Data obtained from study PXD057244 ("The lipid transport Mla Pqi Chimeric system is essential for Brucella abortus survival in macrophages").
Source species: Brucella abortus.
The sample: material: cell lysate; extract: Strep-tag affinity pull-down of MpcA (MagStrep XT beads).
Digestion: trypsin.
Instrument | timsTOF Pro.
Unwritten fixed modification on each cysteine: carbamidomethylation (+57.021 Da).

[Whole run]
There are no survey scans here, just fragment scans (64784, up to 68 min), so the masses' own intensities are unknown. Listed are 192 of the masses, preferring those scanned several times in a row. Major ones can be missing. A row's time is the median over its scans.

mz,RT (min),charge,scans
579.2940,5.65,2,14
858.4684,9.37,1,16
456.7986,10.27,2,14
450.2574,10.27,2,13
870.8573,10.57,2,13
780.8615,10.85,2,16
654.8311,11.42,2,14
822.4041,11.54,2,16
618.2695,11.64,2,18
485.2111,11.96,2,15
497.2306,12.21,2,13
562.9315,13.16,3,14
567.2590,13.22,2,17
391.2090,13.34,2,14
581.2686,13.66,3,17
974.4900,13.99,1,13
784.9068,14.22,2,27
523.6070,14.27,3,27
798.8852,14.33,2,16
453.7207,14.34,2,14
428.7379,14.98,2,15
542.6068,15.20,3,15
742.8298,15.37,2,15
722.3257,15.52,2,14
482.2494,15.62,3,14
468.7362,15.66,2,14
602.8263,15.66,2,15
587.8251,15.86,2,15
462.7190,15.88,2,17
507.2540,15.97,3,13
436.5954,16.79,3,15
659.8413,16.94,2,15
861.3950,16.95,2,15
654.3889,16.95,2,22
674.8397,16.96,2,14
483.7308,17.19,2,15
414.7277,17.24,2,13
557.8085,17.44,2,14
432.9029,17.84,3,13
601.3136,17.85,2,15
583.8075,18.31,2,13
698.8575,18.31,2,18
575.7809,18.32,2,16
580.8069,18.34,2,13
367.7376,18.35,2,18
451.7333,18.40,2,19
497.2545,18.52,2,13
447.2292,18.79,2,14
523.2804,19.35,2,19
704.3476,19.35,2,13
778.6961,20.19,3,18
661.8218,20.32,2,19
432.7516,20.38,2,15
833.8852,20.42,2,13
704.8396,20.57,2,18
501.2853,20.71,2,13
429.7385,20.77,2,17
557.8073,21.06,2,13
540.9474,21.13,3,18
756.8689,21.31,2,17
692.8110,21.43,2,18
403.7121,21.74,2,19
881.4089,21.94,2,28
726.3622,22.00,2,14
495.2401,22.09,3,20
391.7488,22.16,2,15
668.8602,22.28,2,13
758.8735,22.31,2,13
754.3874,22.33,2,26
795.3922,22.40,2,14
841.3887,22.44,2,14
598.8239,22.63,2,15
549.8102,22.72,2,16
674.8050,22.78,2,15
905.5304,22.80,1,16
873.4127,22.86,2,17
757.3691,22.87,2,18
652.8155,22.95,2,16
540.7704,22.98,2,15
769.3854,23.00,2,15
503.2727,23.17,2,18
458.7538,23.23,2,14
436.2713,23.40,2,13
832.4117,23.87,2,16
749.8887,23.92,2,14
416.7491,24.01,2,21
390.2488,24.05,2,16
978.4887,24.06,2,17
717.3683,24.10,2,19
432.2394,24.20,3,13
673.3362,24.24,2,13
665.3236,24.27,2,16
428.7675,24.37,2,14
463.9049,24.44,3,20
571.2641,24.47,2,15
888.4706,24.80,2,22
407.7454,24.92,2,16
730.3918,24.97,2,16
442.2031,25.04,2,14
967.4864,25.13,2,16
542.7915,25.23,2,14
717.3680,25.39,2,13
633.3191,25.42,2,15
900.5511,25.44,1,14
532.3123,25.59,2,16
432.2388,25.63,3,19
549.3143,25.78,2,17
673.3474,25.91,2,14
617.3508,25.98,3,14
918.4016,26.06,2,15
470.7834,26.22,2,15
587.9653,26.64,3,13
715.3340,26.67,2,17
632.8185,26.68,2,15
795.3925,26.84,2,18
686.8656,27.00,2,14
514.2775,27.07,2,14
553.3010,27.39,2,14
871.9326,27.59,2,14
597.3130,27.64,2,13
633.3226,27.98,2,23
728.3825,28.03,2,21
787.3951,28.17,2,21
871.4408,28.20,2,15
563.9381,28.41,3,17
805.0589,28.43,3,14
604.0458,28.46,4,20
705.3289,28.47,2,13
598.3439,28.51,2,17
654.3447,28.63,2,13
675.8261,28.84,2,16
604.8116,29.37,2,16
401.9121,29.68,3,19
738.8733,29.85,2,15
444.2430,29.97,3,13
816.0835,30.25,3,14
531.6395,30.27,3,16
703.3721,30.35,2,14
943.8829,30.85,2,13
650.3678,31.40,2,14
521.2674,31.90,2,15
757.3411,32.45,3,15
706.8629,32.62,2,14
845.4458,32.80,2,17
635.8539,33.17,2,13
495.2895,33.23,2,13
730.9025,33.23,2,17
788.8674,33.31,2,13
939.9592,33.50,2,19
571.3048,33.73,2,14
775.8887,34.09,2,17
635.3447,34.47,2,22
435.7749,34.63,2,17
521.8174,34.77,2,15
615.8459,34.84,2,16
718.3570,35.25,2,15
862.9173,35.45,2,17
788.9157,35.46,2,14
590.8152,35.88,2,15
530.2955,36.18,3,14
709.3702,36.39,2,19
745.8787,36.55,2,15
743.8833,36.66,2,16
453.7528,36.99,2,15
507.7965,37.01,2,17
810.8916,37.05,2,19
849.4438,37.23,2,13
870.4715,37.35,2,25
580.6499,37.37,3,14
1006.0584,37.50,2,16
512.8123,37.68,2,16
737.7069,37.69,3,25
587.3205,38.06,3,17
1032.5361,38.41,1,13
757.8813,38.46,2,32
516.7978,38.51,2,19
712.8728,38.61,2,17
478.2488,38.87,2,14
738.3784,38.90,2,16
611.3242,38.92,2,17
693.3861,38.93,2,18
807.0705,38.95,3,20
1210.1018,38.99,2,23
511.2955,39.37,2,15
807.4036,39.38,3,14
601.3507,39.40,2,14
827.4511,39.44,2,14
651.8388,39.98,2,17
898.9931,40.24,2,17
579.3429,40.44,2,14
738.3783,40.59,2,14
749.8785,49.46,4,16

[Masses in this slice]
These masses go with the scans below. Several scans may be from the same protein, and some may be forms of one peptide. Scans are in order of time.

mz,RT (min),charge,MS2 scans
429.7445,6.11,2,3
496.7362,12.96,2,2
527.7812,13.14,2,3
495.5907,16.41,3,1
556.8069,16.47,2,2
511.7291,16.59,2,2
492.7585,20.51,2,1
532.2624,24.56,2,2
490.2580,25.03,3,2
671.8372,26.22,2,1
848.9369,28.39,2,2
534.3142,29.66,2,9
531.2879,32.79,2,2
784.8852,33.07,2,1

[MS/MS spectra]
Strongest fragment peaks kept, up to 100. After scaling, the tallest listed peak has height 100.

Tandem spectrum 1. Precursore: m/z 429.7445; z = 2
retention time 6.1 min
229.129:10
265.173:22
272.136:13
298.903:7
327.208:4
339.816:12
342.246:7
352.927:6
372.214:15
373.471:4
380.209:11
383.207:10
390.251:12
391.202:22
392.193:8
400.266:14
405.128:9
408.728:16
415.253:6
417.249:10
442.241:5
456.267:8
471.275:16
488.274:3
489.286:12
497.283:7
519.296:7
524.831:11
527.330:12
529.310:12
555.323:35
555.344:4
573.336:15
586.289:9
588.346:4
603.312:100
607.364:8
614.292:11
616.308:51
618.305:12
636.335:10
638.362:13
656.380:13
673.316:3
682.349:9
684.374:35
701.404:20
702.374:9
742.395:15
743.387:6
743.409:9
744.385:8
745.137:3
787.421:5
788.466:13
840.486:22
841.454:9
Interpreted peaks:
ion	m/z
y3 +IER	417.249
y4 +A	488.274
y5 +D	603.312
y6++ +R	380.209
b4	442.241
b5 +I	555.323
b6 +E	684.374
y5-NH3	586.289
y6-NH3	742.395
a5	527.330
Peptide: VRDAIER
Confidence: 0.99
Protein: Argininosuccinate lyase (argH, Q57AS3)

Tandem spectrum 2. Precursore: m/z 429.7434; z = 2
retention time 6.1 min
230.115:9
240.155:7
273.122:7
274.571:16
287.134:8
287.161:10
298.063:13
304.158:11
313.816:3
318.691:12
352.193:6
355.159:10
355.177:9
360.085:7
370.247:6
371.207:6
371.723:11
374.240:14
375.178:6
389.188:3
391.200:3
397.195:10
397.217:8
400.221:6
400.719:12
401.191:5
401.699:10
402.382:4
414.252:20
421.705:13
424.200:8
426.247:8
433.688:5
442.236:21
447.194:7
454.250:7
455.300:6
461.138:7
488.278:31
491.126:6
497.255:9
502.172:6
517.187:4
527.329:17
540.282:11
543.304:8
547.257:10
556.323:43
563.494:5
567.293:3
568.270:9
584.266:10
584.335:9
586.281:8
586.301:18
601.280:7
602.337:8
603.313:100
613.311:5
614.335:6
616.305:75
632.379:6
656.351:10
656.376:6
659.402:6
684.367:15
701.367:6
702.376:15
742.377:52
The same precursor as scan 1 and at about the same time. The peaks in common include that scan's b4, b6, y4 and y5.
Interpreted peaks:
ion	m/z
y2 +ER	304.158
y4 +AI	488.278
y5 +D	603.313
b3 +VRD	371.207
b4 +A	442.236
b6 +IE	684.367
y2-NH3	287.134
y3-NH3	400.221
y5-NH3	586.281
y6-NH3	742.377
Peptide: VRDAIER
Confidence: 0.95
Protein: Argininosuccinate lyase (argH, Q57AS3)

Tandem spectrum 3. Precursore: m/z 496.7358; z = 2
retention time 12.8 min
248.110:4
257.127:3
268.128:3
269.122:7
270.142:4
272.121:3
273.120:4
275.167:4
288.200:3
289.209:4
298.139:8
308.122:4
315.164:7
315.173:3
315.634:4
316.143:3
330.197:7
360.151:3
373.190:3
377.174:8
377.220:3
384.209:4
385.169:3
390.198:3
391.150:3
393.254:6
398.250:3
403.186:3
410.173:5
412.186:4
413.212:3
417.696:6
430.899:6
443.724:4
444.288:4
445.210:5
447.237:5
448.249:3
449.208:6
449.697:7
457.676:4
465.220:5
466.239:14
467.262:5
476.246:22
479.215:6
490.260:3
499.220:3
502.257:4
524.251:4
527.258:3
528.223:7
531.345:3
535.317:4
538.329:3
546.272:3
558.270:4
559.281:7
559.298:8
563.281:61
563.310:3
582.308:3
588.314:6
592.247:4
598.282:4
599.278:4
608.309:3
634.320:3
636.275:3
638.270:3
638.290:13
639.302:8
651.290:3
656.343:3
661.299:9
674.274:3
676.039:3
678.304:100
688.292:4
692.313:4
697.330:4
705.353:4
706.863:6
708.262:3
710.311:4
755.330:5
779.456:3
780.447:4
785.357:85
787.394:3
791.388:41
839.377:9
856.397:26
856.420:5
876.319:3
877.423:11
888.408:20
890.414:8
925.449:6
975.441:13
Interpreted peaks:
ion	m/z
y3 +SDR	377.174
y4 +V	476.246
y5 +S	563.281
y6 +D	678.304
y7 +L	791.388
b3 +NSL	315.164
y2-NH3	273.120
y3-NH3	360.151
b3-NH3	298.139
b4-H2O	412.186
b5-H2O	499.220
b6-H2O	598.282
b6-NH3	599.278
Peptide: NSLDSVSDR
Confidence: 0.99
Protein: Argininosuccinate lyase (argH, Q57AS3)
Probably co-isolated: HAFGDQYR, 2+, precursor 497.23. Ions: y3 466.239, b5 528.223, y5 638.290, y6 785.357, y7 856.397

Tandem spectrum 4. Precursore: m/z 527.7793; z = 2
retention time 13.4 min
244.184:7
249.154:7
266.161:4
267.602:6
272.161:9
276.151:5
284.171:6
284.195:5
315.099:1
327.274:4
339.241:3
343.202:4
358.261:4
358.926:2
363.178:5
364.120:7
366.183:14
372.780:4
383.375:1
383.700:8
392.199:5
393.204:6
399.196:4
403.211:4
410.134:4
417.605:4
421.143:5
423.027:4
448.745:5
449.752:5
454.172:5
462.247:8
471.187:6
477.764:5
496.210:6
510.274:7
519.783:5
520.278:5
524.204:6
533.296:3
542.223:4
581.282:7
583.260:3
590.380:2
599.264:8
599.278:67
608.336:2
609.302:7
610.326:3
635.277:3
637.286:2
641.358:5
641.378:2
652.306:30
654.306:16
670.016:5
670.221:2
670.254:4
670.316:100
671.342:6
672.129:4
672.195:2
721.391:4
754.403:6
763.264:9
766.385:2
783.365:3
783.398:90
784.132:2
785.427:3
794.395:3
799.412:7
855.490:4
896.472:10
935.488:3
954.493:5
Interpreted peaks:
ion	m/z
y2 +HK	284.171
y3 +D	399.196
y5 +AE	599.278
y6 +A	670.316
y7 +I	783.398
y7++	392.199
y8 +I	896.472
y8++	448.745
b3 +TGI	272.161
y2-H2O	266.161
y6-H2O	652.306
y9-H2O	935.488
int GII	284.195
Peptide: TGIIAAEDHK
Confidence: 0.99
Protein: Argininosuccinate lyase (argH, Q57AS3)

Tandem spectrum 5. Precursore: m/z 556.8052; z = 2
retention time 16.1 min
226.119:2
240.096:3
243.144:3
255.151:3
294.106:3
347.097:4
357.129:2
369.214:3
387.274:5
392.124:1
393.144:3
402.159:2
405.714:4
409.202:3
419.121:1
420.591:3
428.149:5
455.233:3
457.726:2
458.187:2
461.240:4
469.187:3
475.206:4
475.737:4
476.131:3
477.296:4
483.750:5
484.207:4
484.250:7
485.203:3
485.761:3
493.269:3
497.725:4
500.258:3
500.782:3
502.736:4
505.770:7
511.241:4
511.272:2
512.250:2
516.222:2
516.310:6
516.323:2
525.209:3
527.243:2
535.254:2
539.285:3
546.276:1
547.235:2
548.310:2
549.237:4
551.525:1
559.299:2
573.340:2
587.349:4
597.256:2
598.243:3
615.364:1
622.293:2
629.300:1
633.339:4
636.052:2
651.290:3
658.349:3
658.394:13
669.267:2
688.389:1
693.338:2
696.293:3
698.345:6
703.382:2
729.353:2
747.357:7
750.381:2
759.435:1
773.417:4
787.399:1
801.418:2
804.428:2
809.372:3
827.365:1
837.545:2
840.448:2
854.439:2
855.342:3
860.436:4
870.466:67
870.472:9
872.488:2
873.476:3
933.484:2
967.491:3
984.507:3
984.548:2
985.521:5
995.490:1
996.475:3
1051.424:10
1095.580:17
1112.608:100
Interpreted peaks:
ion	m/z
y3 +LVR	387.274
y4 +E	516.310
y5 +A	587.349
y6 +A	658.394
y7 +D	773.417
y8 +P	870.466
y9 +N	984.507
b2 +KN	243.144
b4 +PD	455.233
y9-NH3	967.491
y9-H2O++	483.750
y9-NH3++	484.250
b2-NH3	226.119
b9-NH3++	461.240
precursor	1112.608
Peptide: KNPDAAELVR
Confidence: 0.99
Protein: Argininosuccinate lyase (argH, Q57AS3)

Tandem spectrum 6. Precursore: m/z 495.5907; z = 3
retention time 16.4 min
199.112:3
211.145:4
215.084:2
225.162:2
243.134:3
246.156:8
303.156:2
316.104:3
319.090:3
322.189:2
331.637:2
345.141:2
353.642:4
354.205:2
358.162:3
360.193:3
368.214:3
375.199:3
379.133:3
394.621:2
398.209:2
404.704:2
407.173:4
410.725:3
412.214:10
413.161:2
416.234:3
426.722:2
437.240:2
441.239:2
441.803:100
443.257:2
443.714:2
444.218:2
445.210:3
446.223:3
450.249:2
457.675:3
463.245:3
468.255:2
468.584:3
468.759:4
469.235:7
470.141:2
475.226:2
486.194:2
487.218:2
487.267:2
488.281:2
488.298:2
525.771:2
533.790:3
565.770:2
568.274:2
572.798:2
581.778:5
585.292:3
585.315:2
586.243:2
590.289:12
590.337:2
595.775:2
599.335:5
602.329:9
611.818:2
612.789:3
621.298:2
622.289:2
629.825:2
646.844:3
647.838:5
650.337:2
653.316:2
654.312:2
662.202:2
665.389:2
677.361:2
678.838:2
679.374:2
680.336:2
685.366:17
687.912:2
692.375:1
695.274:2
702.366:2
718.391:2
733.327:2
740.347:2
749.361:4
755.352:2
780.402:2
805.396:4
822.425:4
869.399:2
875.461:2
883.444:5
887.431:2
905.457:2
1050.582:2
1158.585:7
Interpreted peaks:
ion	m/z
y2 +AR	246.156
y3 +E	375.199
y4 +I	488.281
y5 +N	602.329
y6 +M[+15.9949]	749.361
y7++ +H	443.714
y10++ +EDI	622.289
y11++ +L	678.838
b5	599.335
b7 +HM[+15.9949]	883.444
y5-NH3	585.292
y6-CH4SO	685.366
y7-CH4SO	822.425
y7-NH3	869.399
y10-CH4SO++	590.289
b2-NH3	225.162
b3-NH3	354.205
b4-NH3	469.235
b6-H2O	718.391
b6-NH3++	360.193
Peptide: KLEDIHM[+15.9949]NIEAR
Confidence: 0.99
Protein: Argininosuccinate lyase (argH, Q57AS3)

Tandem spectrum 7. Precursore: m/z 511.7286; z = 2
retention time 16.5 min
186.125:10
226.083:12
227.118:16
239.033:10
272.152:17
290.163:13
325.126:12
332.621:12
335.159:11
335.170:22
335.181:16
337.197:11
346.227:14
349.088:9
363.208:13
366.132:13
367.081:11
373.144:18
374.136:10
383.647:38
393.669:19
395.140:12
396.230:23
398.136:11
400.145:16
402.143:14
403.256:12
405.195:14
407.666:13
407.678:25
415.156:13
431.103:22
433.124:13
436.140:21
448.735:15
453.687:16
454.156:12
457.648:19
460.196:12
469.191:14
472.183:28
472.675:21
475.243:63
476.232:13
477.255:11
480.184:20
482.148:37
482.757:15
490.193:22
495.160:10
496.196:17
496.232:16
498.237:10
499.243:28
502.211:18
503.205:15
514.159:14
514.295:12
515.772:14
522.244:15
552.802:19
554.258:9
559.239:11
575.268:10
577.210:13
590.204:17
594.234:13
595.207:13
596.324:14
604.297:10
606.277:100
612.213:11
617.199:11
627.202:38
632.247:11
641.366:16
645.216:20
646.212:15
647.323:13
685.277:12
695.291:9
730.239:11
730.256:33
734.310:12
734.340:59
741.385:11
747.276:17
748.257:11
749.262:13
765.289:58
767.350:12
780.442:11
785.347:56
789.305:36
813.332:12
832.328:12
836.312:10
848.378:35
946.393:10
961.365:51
Interpreted peaks:
ion	m/z
y4	475.243
y5 +M	606.277
y6 +Q	734.340
y7 +N	848.378
b4-NH3	400.145
precursor-NH3++	503.205
Peptide: SSNQMWGGR
Confidence: 0.99
Protein: Argininosuccinate lyase (argH, Q57AS3)

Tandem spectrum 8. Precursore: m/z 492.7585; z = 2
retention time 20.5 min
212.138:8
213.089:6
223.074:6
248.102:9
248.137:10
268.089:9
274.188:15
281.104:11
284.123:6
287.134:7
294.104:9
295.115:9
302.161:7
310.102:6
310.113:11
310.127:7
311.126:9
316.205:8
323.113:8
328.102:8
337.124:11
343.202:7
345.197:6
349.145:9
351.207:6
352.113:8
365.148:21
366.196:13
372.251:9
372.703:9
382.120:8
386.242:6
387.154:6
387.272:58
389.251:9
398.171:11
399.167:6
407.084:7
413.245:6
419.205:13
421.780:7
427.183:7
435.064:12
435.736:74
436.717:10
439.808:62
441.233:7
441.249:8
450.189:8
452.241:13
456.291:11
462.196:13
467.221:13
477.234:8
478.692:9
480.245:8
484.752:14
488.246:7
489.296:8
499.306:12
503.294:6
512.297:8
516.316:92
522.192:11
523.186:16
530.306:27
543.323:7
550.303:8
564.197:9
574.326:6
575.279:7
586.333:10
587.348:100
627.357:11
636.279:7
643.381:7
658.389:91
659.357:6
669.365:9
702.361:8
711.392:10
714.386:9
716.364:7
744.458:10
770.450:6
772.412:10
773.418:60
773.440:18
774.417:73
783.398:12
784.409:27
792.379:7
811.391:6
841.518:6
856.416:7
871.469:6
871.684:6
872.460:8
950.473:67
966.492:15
Relative to scan 5, this peptide measures about 128.09 Da lighter. The peaks in common include that scan's y3, y4, y5, y6 and y7.
Interpreted peaks:
ion	m/z
y2 +VR	274.188
y3 +L	387.272
y4 +E	516.316
y5 +A	587.348
y6 +A	658.389
y7 +D	773.418
y8++ +P	435.736
b4	398.171
b3-NH3	310.102
int PDA	284.123
int DAAE	387.154
Peptide: NPDAAELVR
Confidence: 0.99
Protein: Argininosuccinate lyase (argH, Q57AS3)

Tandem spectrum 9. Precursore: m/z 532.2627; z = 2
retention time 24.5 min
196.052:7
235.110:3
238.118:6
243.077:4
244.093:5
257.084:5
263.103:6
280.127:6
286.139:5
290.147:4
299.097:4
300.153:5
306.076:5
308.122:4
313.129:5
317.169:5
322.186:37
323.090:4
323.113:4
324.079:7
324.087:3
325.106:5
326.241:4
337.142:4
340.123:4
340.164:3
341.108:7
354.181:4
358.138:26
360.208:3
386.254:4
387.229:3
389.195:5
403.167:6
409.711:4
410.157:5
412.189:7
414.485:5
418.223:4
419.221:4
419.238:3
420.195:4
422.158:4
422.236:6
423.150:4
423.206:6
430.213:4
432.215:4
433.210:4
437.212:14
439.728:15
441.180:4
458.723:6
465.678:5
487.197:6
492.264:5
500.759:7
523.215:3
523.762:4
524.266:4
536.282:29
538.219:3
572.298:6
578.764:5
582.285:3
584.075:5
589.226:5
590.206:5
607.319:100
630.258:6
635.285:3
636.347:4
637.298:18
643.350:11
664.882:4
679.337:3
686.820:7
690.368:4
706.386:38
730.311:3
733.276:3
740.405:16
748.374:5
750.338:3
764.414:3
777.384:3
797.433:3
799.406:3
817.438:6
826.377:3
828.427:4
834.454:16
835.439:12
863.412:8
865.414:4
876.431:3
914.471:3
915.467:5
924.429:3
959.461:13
Interpreted peaks:
ion	m/z
y2 +FR	322.186
y3 +D	437.212
y4 +V	536.282
y5 +A	607.319
y6 +V	706.386
y7 +Q	834.454
b3 +NDQ	358.138
y3-NH3	420.195
b3-H2O	340.123
b3-NH3	341.108
int AVD	286.139
int AVDF	433.210
Peptide: NDQVAVDFR
Confidence: 0.99
Protein: Argininosuccinate lyase (argH, Q57AS3)

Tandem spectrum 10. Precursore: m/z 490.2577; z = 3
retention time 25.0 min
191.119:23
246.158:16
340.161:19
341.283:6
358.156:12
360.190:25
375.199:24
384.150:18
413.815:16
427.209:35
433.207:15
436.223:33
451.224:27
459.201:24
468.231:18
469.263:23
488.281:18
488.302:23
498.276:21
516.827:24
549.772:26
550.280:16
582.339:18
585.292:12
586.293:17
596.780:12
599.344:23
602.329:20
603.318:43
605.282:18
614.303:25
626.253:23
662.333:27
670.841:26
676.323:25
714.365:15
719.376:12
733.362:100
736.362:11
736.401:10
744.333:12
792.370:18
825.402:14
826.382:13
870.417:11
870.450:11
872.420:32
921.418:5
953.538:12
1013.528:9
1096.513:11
Against scan 6, the neutral mass is about 16.00 Da lighter. Shared peaks include that scan's b5, y2, y3, y4 and y5. Shifted by that mass, divided by the ion's charge: that scan's y6 to 733.362, y10++ to 614.303, y11++ to 670.841.
Interpreted peaks:
ion	m/z
y2 +AR	246.158
y3 +E	375.199
y4 +I	488.281
y5 +N	602.329
y6 +M	733.362
y7 +H	870.417
y9++ +DI	549.772
y10++ +E	614.303
y11++ +L	670.841
b5	599.344
b6 +H	736.401
y5-NH3	585.292
y7-NH3++	427.209
y10-H2O++	605.282
y11-NH3++	662.333
b6-NH3	719.376
b6-NH3++	360.190
Peptide: KLEDIHMNIEAR
Confidence: 0.99
Protein: Argininosuccinate lyase (argH, Q57AS3)

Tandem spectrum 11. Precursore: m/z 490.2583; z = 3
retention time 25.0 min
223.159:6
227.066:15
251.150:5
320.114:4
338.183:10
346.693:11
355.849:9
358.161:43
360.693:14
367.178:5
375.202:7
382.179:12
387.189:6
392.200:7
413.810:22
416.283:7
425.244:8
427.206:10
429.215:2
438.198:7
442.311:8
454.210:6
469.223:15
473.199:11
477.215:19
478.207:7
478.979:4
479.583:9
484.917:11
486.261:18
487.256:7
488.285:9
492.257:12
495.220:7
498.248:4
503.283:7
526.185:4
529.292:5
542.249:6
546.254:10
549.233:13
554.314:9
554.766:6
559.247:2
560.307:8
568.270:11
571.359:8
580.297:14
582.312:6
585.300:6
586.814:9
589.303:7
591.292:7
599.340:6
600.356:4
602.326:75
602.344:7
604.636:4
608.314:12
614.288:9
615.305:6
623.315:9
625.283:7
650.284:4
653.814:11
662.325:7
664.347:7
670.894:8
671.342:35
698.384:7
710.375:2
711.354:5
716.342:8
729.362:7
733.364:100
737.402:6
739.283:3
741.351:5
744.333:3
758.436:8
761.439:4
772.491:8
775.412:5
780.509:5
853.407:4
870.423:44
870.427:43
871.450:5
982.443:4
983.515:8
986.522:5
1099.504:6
The same precursor as scan 10 and at about the same time. The peaks in common include that scan's b5, y3, y4, y5, y6 and y7.
Interpreted peaks:
ion	m/z
y3 +EAR	375.202
y4 +I	488.285
y5 +N	602.326
y6 +M	733.364
y7 +H	870.427
y8 +I	983.515
y8++	492.257
y10++ +ED	614.288
b4	486.261
b5 +I	599.340
y5-NH3	585.300
y6-NH3	716.342
y7-NH3	853.407
y7-NH3++	427.206
y11-NH3++	662.325
b4-NH3	469.223
b5-NH3	582.312
int LED	358.161
int EDIH	495.220
Peptide: KLEDIHMNIEAR
Confidence: 0.99
Protein: Argininosuccinate lyase (argH, Q57AS3)

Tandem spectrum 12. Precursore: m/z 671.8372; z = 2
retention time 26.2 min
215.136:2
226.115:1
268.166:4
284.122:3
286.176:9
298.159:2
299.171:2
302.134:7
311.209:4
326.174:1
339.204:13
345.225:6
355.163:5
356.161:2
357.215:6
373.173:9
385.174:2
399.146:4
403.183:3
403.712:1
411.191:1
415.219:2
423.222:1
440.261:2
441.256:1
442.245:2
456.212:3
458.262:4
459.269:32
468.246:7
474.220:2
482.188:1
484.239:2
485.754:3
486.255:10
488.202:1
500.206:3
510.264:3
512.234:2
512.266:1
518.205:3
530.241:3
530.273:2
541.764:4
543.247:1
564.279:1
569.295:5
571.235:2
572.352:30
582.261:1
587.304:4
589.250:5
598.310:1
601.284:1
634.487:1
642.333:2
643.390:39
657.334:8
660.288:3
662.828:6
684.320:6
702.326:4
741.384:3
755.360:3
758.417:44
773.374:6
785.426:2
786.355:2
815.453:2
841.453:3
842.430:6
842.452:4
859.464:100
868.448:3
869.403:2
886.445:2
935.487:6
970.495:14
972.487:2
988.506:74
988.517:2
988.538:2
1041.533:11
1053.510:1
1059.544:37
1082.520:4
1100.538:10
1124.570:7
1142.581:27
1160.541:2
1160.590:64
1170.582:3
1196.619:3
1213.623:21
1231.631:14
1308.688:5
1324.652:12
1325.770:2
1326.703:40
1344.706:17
Interpreted peaks:
ion	m/z
y4	510.264
y5 +F	657.334
y6 +K	785.426
y7 +G	842.452
y8++ +E	486.255
y9 +E	1100.538
y10 +I	1213.623
y9-H2O	1082.520
y9-H2O++	541.764
y10-H2O++	598.310
a2	215.136
precursor-H2O++	662.828
Peptide: EIEEGKFTFSR
Confidence: 0.90
Protein: Argininosuccinate lyase (argH, Q57AS3)

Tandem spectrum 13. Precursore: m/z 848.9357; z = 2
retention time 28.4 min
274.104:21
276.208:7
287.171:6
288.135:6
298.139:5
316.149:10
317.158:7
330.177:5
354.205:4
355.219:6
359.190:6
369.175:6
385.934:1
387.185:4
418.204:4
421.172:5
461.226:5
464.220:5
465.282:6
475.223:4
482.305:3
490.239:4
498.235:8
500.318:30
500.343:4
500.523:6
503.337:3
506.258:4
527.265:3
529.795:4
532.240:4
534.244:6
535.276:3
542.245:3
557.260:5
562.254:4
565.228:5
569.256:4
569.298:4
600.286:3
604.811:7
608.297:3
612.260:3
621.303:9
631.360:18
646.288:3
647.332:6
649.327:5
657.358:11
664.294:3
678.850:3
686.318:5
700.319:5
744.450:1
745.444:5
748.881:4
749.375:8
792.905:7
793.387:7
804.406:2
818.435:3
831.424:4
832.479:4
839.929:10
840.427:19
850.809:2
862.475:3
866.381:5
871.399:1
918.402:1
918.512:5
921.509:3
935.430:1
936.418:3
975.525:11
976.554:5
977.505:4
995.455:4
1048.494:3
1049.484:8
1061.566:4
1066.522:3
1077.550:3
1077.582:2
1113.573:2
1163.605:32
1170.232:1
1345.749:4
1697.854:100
Interpreted peaks:
ion	m/z
y4	500.318
y5 +M	631.360
y6 +I	744.450
y8 +SS	918.512
y9 +G	975.525
y11 +ST	1163.605
y14++ +DAF	748.881
b3 +LSD	316.149
b4 +A	387.185
b9	866.381
b11 +SI	1066.522
y4-H2O	482.305
y10-H2O++	529.795
y12-NH3++	647.332
b3-H2O	298.139
b4-H2O	369.175
b11-H2O	1048.494
a4	359.190
precursor-H2O++	839.929
precursor-NH3++	840.427
int SDA	274.104
int SDAF	421.172
Peptide: LSDAFSTGSSIMPQKK
Confidence: 0.99
Protein: Argininosuccinate lyase (argH, Q57AS3)

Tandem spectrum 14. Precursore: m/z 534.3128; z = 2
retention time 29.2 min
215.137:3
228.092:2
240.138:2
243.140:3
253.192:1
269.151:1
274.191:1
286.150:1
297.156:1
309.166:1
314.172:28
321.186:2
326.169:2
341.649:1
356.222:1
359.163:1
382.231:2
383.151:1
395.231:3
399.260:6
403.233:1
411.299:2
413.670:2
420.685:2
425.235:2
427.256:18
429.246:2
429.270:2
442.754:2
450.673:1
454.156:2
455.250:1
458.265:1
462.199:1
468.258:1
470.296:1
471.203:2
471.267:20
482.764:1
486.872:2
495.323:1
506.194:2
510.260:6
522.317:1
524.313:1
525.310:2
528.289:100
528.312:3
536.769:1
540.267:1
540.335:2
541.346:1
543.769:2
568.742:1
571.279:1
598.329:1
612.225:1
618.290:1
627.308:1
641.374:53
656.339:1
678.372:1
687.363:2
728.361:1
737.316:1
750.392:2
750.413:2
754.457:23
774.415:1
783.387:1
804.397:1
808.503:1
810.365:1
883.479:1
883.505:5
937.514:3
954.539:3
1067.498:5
Interpreted peaks:
ion	m/z
y5	471.267
y6 +G	528.289
y7 +I	641.374
y7++	321.186
y8 +L	754.457
y9 +E	883.505
y10 +A	954.539
b3 +LAE	314.172
b4 +L	427.256
b5 +I	540.335
y3-NH3	286.150
y10-NH3	937.514
a4	399.260
precursor-H2O++	525.310
int GPAA	297.156
Peptide: LAELIGPAAGR
Confidence: 0.99
Protein: Argininosuccinate lyase (argH, Q57AS3)

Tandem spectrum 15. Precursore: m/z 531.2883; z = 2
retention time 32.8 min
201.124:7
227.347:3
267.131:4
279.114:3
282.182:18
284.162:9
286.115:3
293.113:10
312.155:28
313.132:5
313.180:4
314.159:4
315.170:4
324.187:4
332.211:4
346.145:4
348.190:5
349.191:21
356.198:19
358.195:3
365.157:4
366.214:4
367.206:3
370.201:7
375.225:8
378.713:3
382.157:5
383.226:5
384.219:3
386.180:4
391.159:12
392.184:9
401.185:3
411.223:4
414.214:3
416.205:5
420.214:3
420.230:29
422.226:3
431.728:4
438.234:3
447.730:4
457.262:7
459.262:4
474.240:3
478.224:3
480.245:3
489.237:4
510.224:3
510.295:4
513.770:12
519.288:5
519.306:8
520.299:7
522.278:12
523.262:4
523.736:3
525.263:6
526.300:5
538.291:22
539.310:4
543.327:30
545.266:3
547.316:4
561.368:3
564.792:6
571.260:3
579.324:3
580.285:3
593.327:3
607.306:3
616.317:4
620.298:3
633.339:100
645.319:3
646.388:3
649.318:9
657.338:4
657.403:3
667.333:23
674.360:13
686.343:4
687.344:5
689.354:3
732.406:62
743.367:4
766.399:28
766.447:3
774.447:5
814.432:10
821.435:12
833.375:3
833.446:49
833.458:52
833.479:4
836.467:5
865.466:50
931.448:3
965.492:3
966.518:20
Interpreted peaks:
ion	m/z
y3 +AMK	349.191
y4 +A	420.230
y5 +V	519.288
y6 +N	633.339
y7 +V	732.406
y8 +T	833.458
y6-NH3	616.317
y7-NH3++	358.195
b3-H2O	312.155
b4-H2O	411.223
b5-H2O	525.263
b8-H2O	766.399
a2	201.124
precursor-H2O++	522.278
Peptide: DLTVNVAAMK
Confidence: 0.99
Protein: Argininosuccinate lyase (argH, Q57AS3)

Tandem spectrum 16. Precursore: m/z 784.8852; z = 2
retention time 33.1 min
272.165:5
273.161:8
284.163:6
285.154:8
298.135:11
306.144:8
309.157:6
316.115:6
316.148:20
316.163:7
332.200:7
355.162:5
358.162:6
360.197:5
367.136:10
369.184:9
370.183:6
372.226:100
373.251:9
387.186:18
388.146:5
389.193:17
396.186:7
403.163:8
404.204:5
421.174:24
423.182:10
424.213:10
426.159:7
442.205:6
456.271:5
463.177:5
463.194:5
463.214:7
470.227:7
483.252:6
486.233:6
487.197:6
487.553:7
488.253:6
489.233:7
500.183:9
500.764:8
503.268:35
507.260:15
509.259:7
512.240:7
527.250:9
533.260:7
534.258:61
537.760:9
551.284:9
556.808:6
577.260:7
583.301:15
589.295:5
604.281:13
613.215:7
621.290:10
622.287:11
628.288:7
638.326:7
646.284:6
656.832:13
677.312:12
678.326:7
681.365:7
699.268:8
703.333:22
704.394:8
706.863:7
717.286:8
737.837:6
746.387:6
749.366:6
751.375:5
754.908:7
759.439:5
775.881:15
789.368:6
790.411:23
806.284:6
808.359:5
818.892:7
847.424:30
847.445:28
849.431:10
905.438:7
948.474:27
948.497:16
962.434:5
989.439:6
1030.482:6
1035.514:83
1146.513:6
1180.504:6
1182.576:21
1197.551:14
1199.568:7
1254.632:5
Compared with scan 13, this peptide measures about 128.10 Da lighter. Shared peaks include that scan's b3 and b4. Moved by the same mass: scan 13's y4 to 372.226 (y3 here), y5 to 503.268 (y4 here), y8 to 790.411 (y7 here), y9 to 847.424 (y8 here), y11 to 1035.514 (y10 here).
Interpreted peaks:
ion	m/z
y3 +PQK	372.226
y4 +M	503.268
y7 +SSI	790.411
y8 +G	847.424
y8++	424.213
y9 +T	948.474
y10 +S	1035.514
y11 +F	1182.576
b3 +LSD	316.148
b4 +A	387.186
b5 +F	534.258
b6 +S	621.290
b12	1197.551
y4-NH3	486.233
y10-H2O++	509.259
b3-H2O	298.135
b4-H2O	369.184
precursor-H2O++	775.881
int AFS	306.144
int SDAF	421.174
Peptide: LSDAFSTGSSIMPQK
Confidence: 0.99
Protein: Argininosuccinate lyase (argH, Q57AS3)

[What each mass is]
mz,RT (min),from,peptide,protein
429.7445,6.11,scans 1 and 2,VRDAIER,argH
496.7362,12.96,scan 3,NSLDSVSDR,argH
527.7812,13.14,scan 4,TGIIAAEDHK,argH
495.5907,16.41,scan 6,KLEDIHM[+15.9949]NIEAR,argH
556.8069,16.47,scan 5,KNPDAAELVR,argH
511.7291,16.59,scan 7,SSNQMWGGR,argH
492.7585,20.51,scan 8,NPDAAELVR,argH
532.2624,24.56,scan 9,NDQVAVDFR,argH
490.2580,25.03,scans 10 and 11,KLEDIHMNIEAR,argH
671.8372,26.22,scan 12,EIEEGKFTFSR,argH
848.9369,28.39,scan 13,LSDAFSTGSSIMPQKK,argH
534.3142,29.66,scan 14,LAELIGPAAGR,argH
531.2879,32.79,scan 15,DLTVNVAAMK,argH
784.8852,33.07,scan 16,LSDAFSTGSSIMPQK,argH

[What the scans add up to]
- Scans 1, 2, 3, 4, 5, 6, 7, 8, 9, 10, 11, 12, 13, 14, 15 and 16: 13 peptides of Argininosuccinate lyase (argH, Q57AS3). These scans cover residues 6-14, 54-63, 75-108, 116-124, 189-195, 230-238, 275-299 and 354-363 of its 466 residues.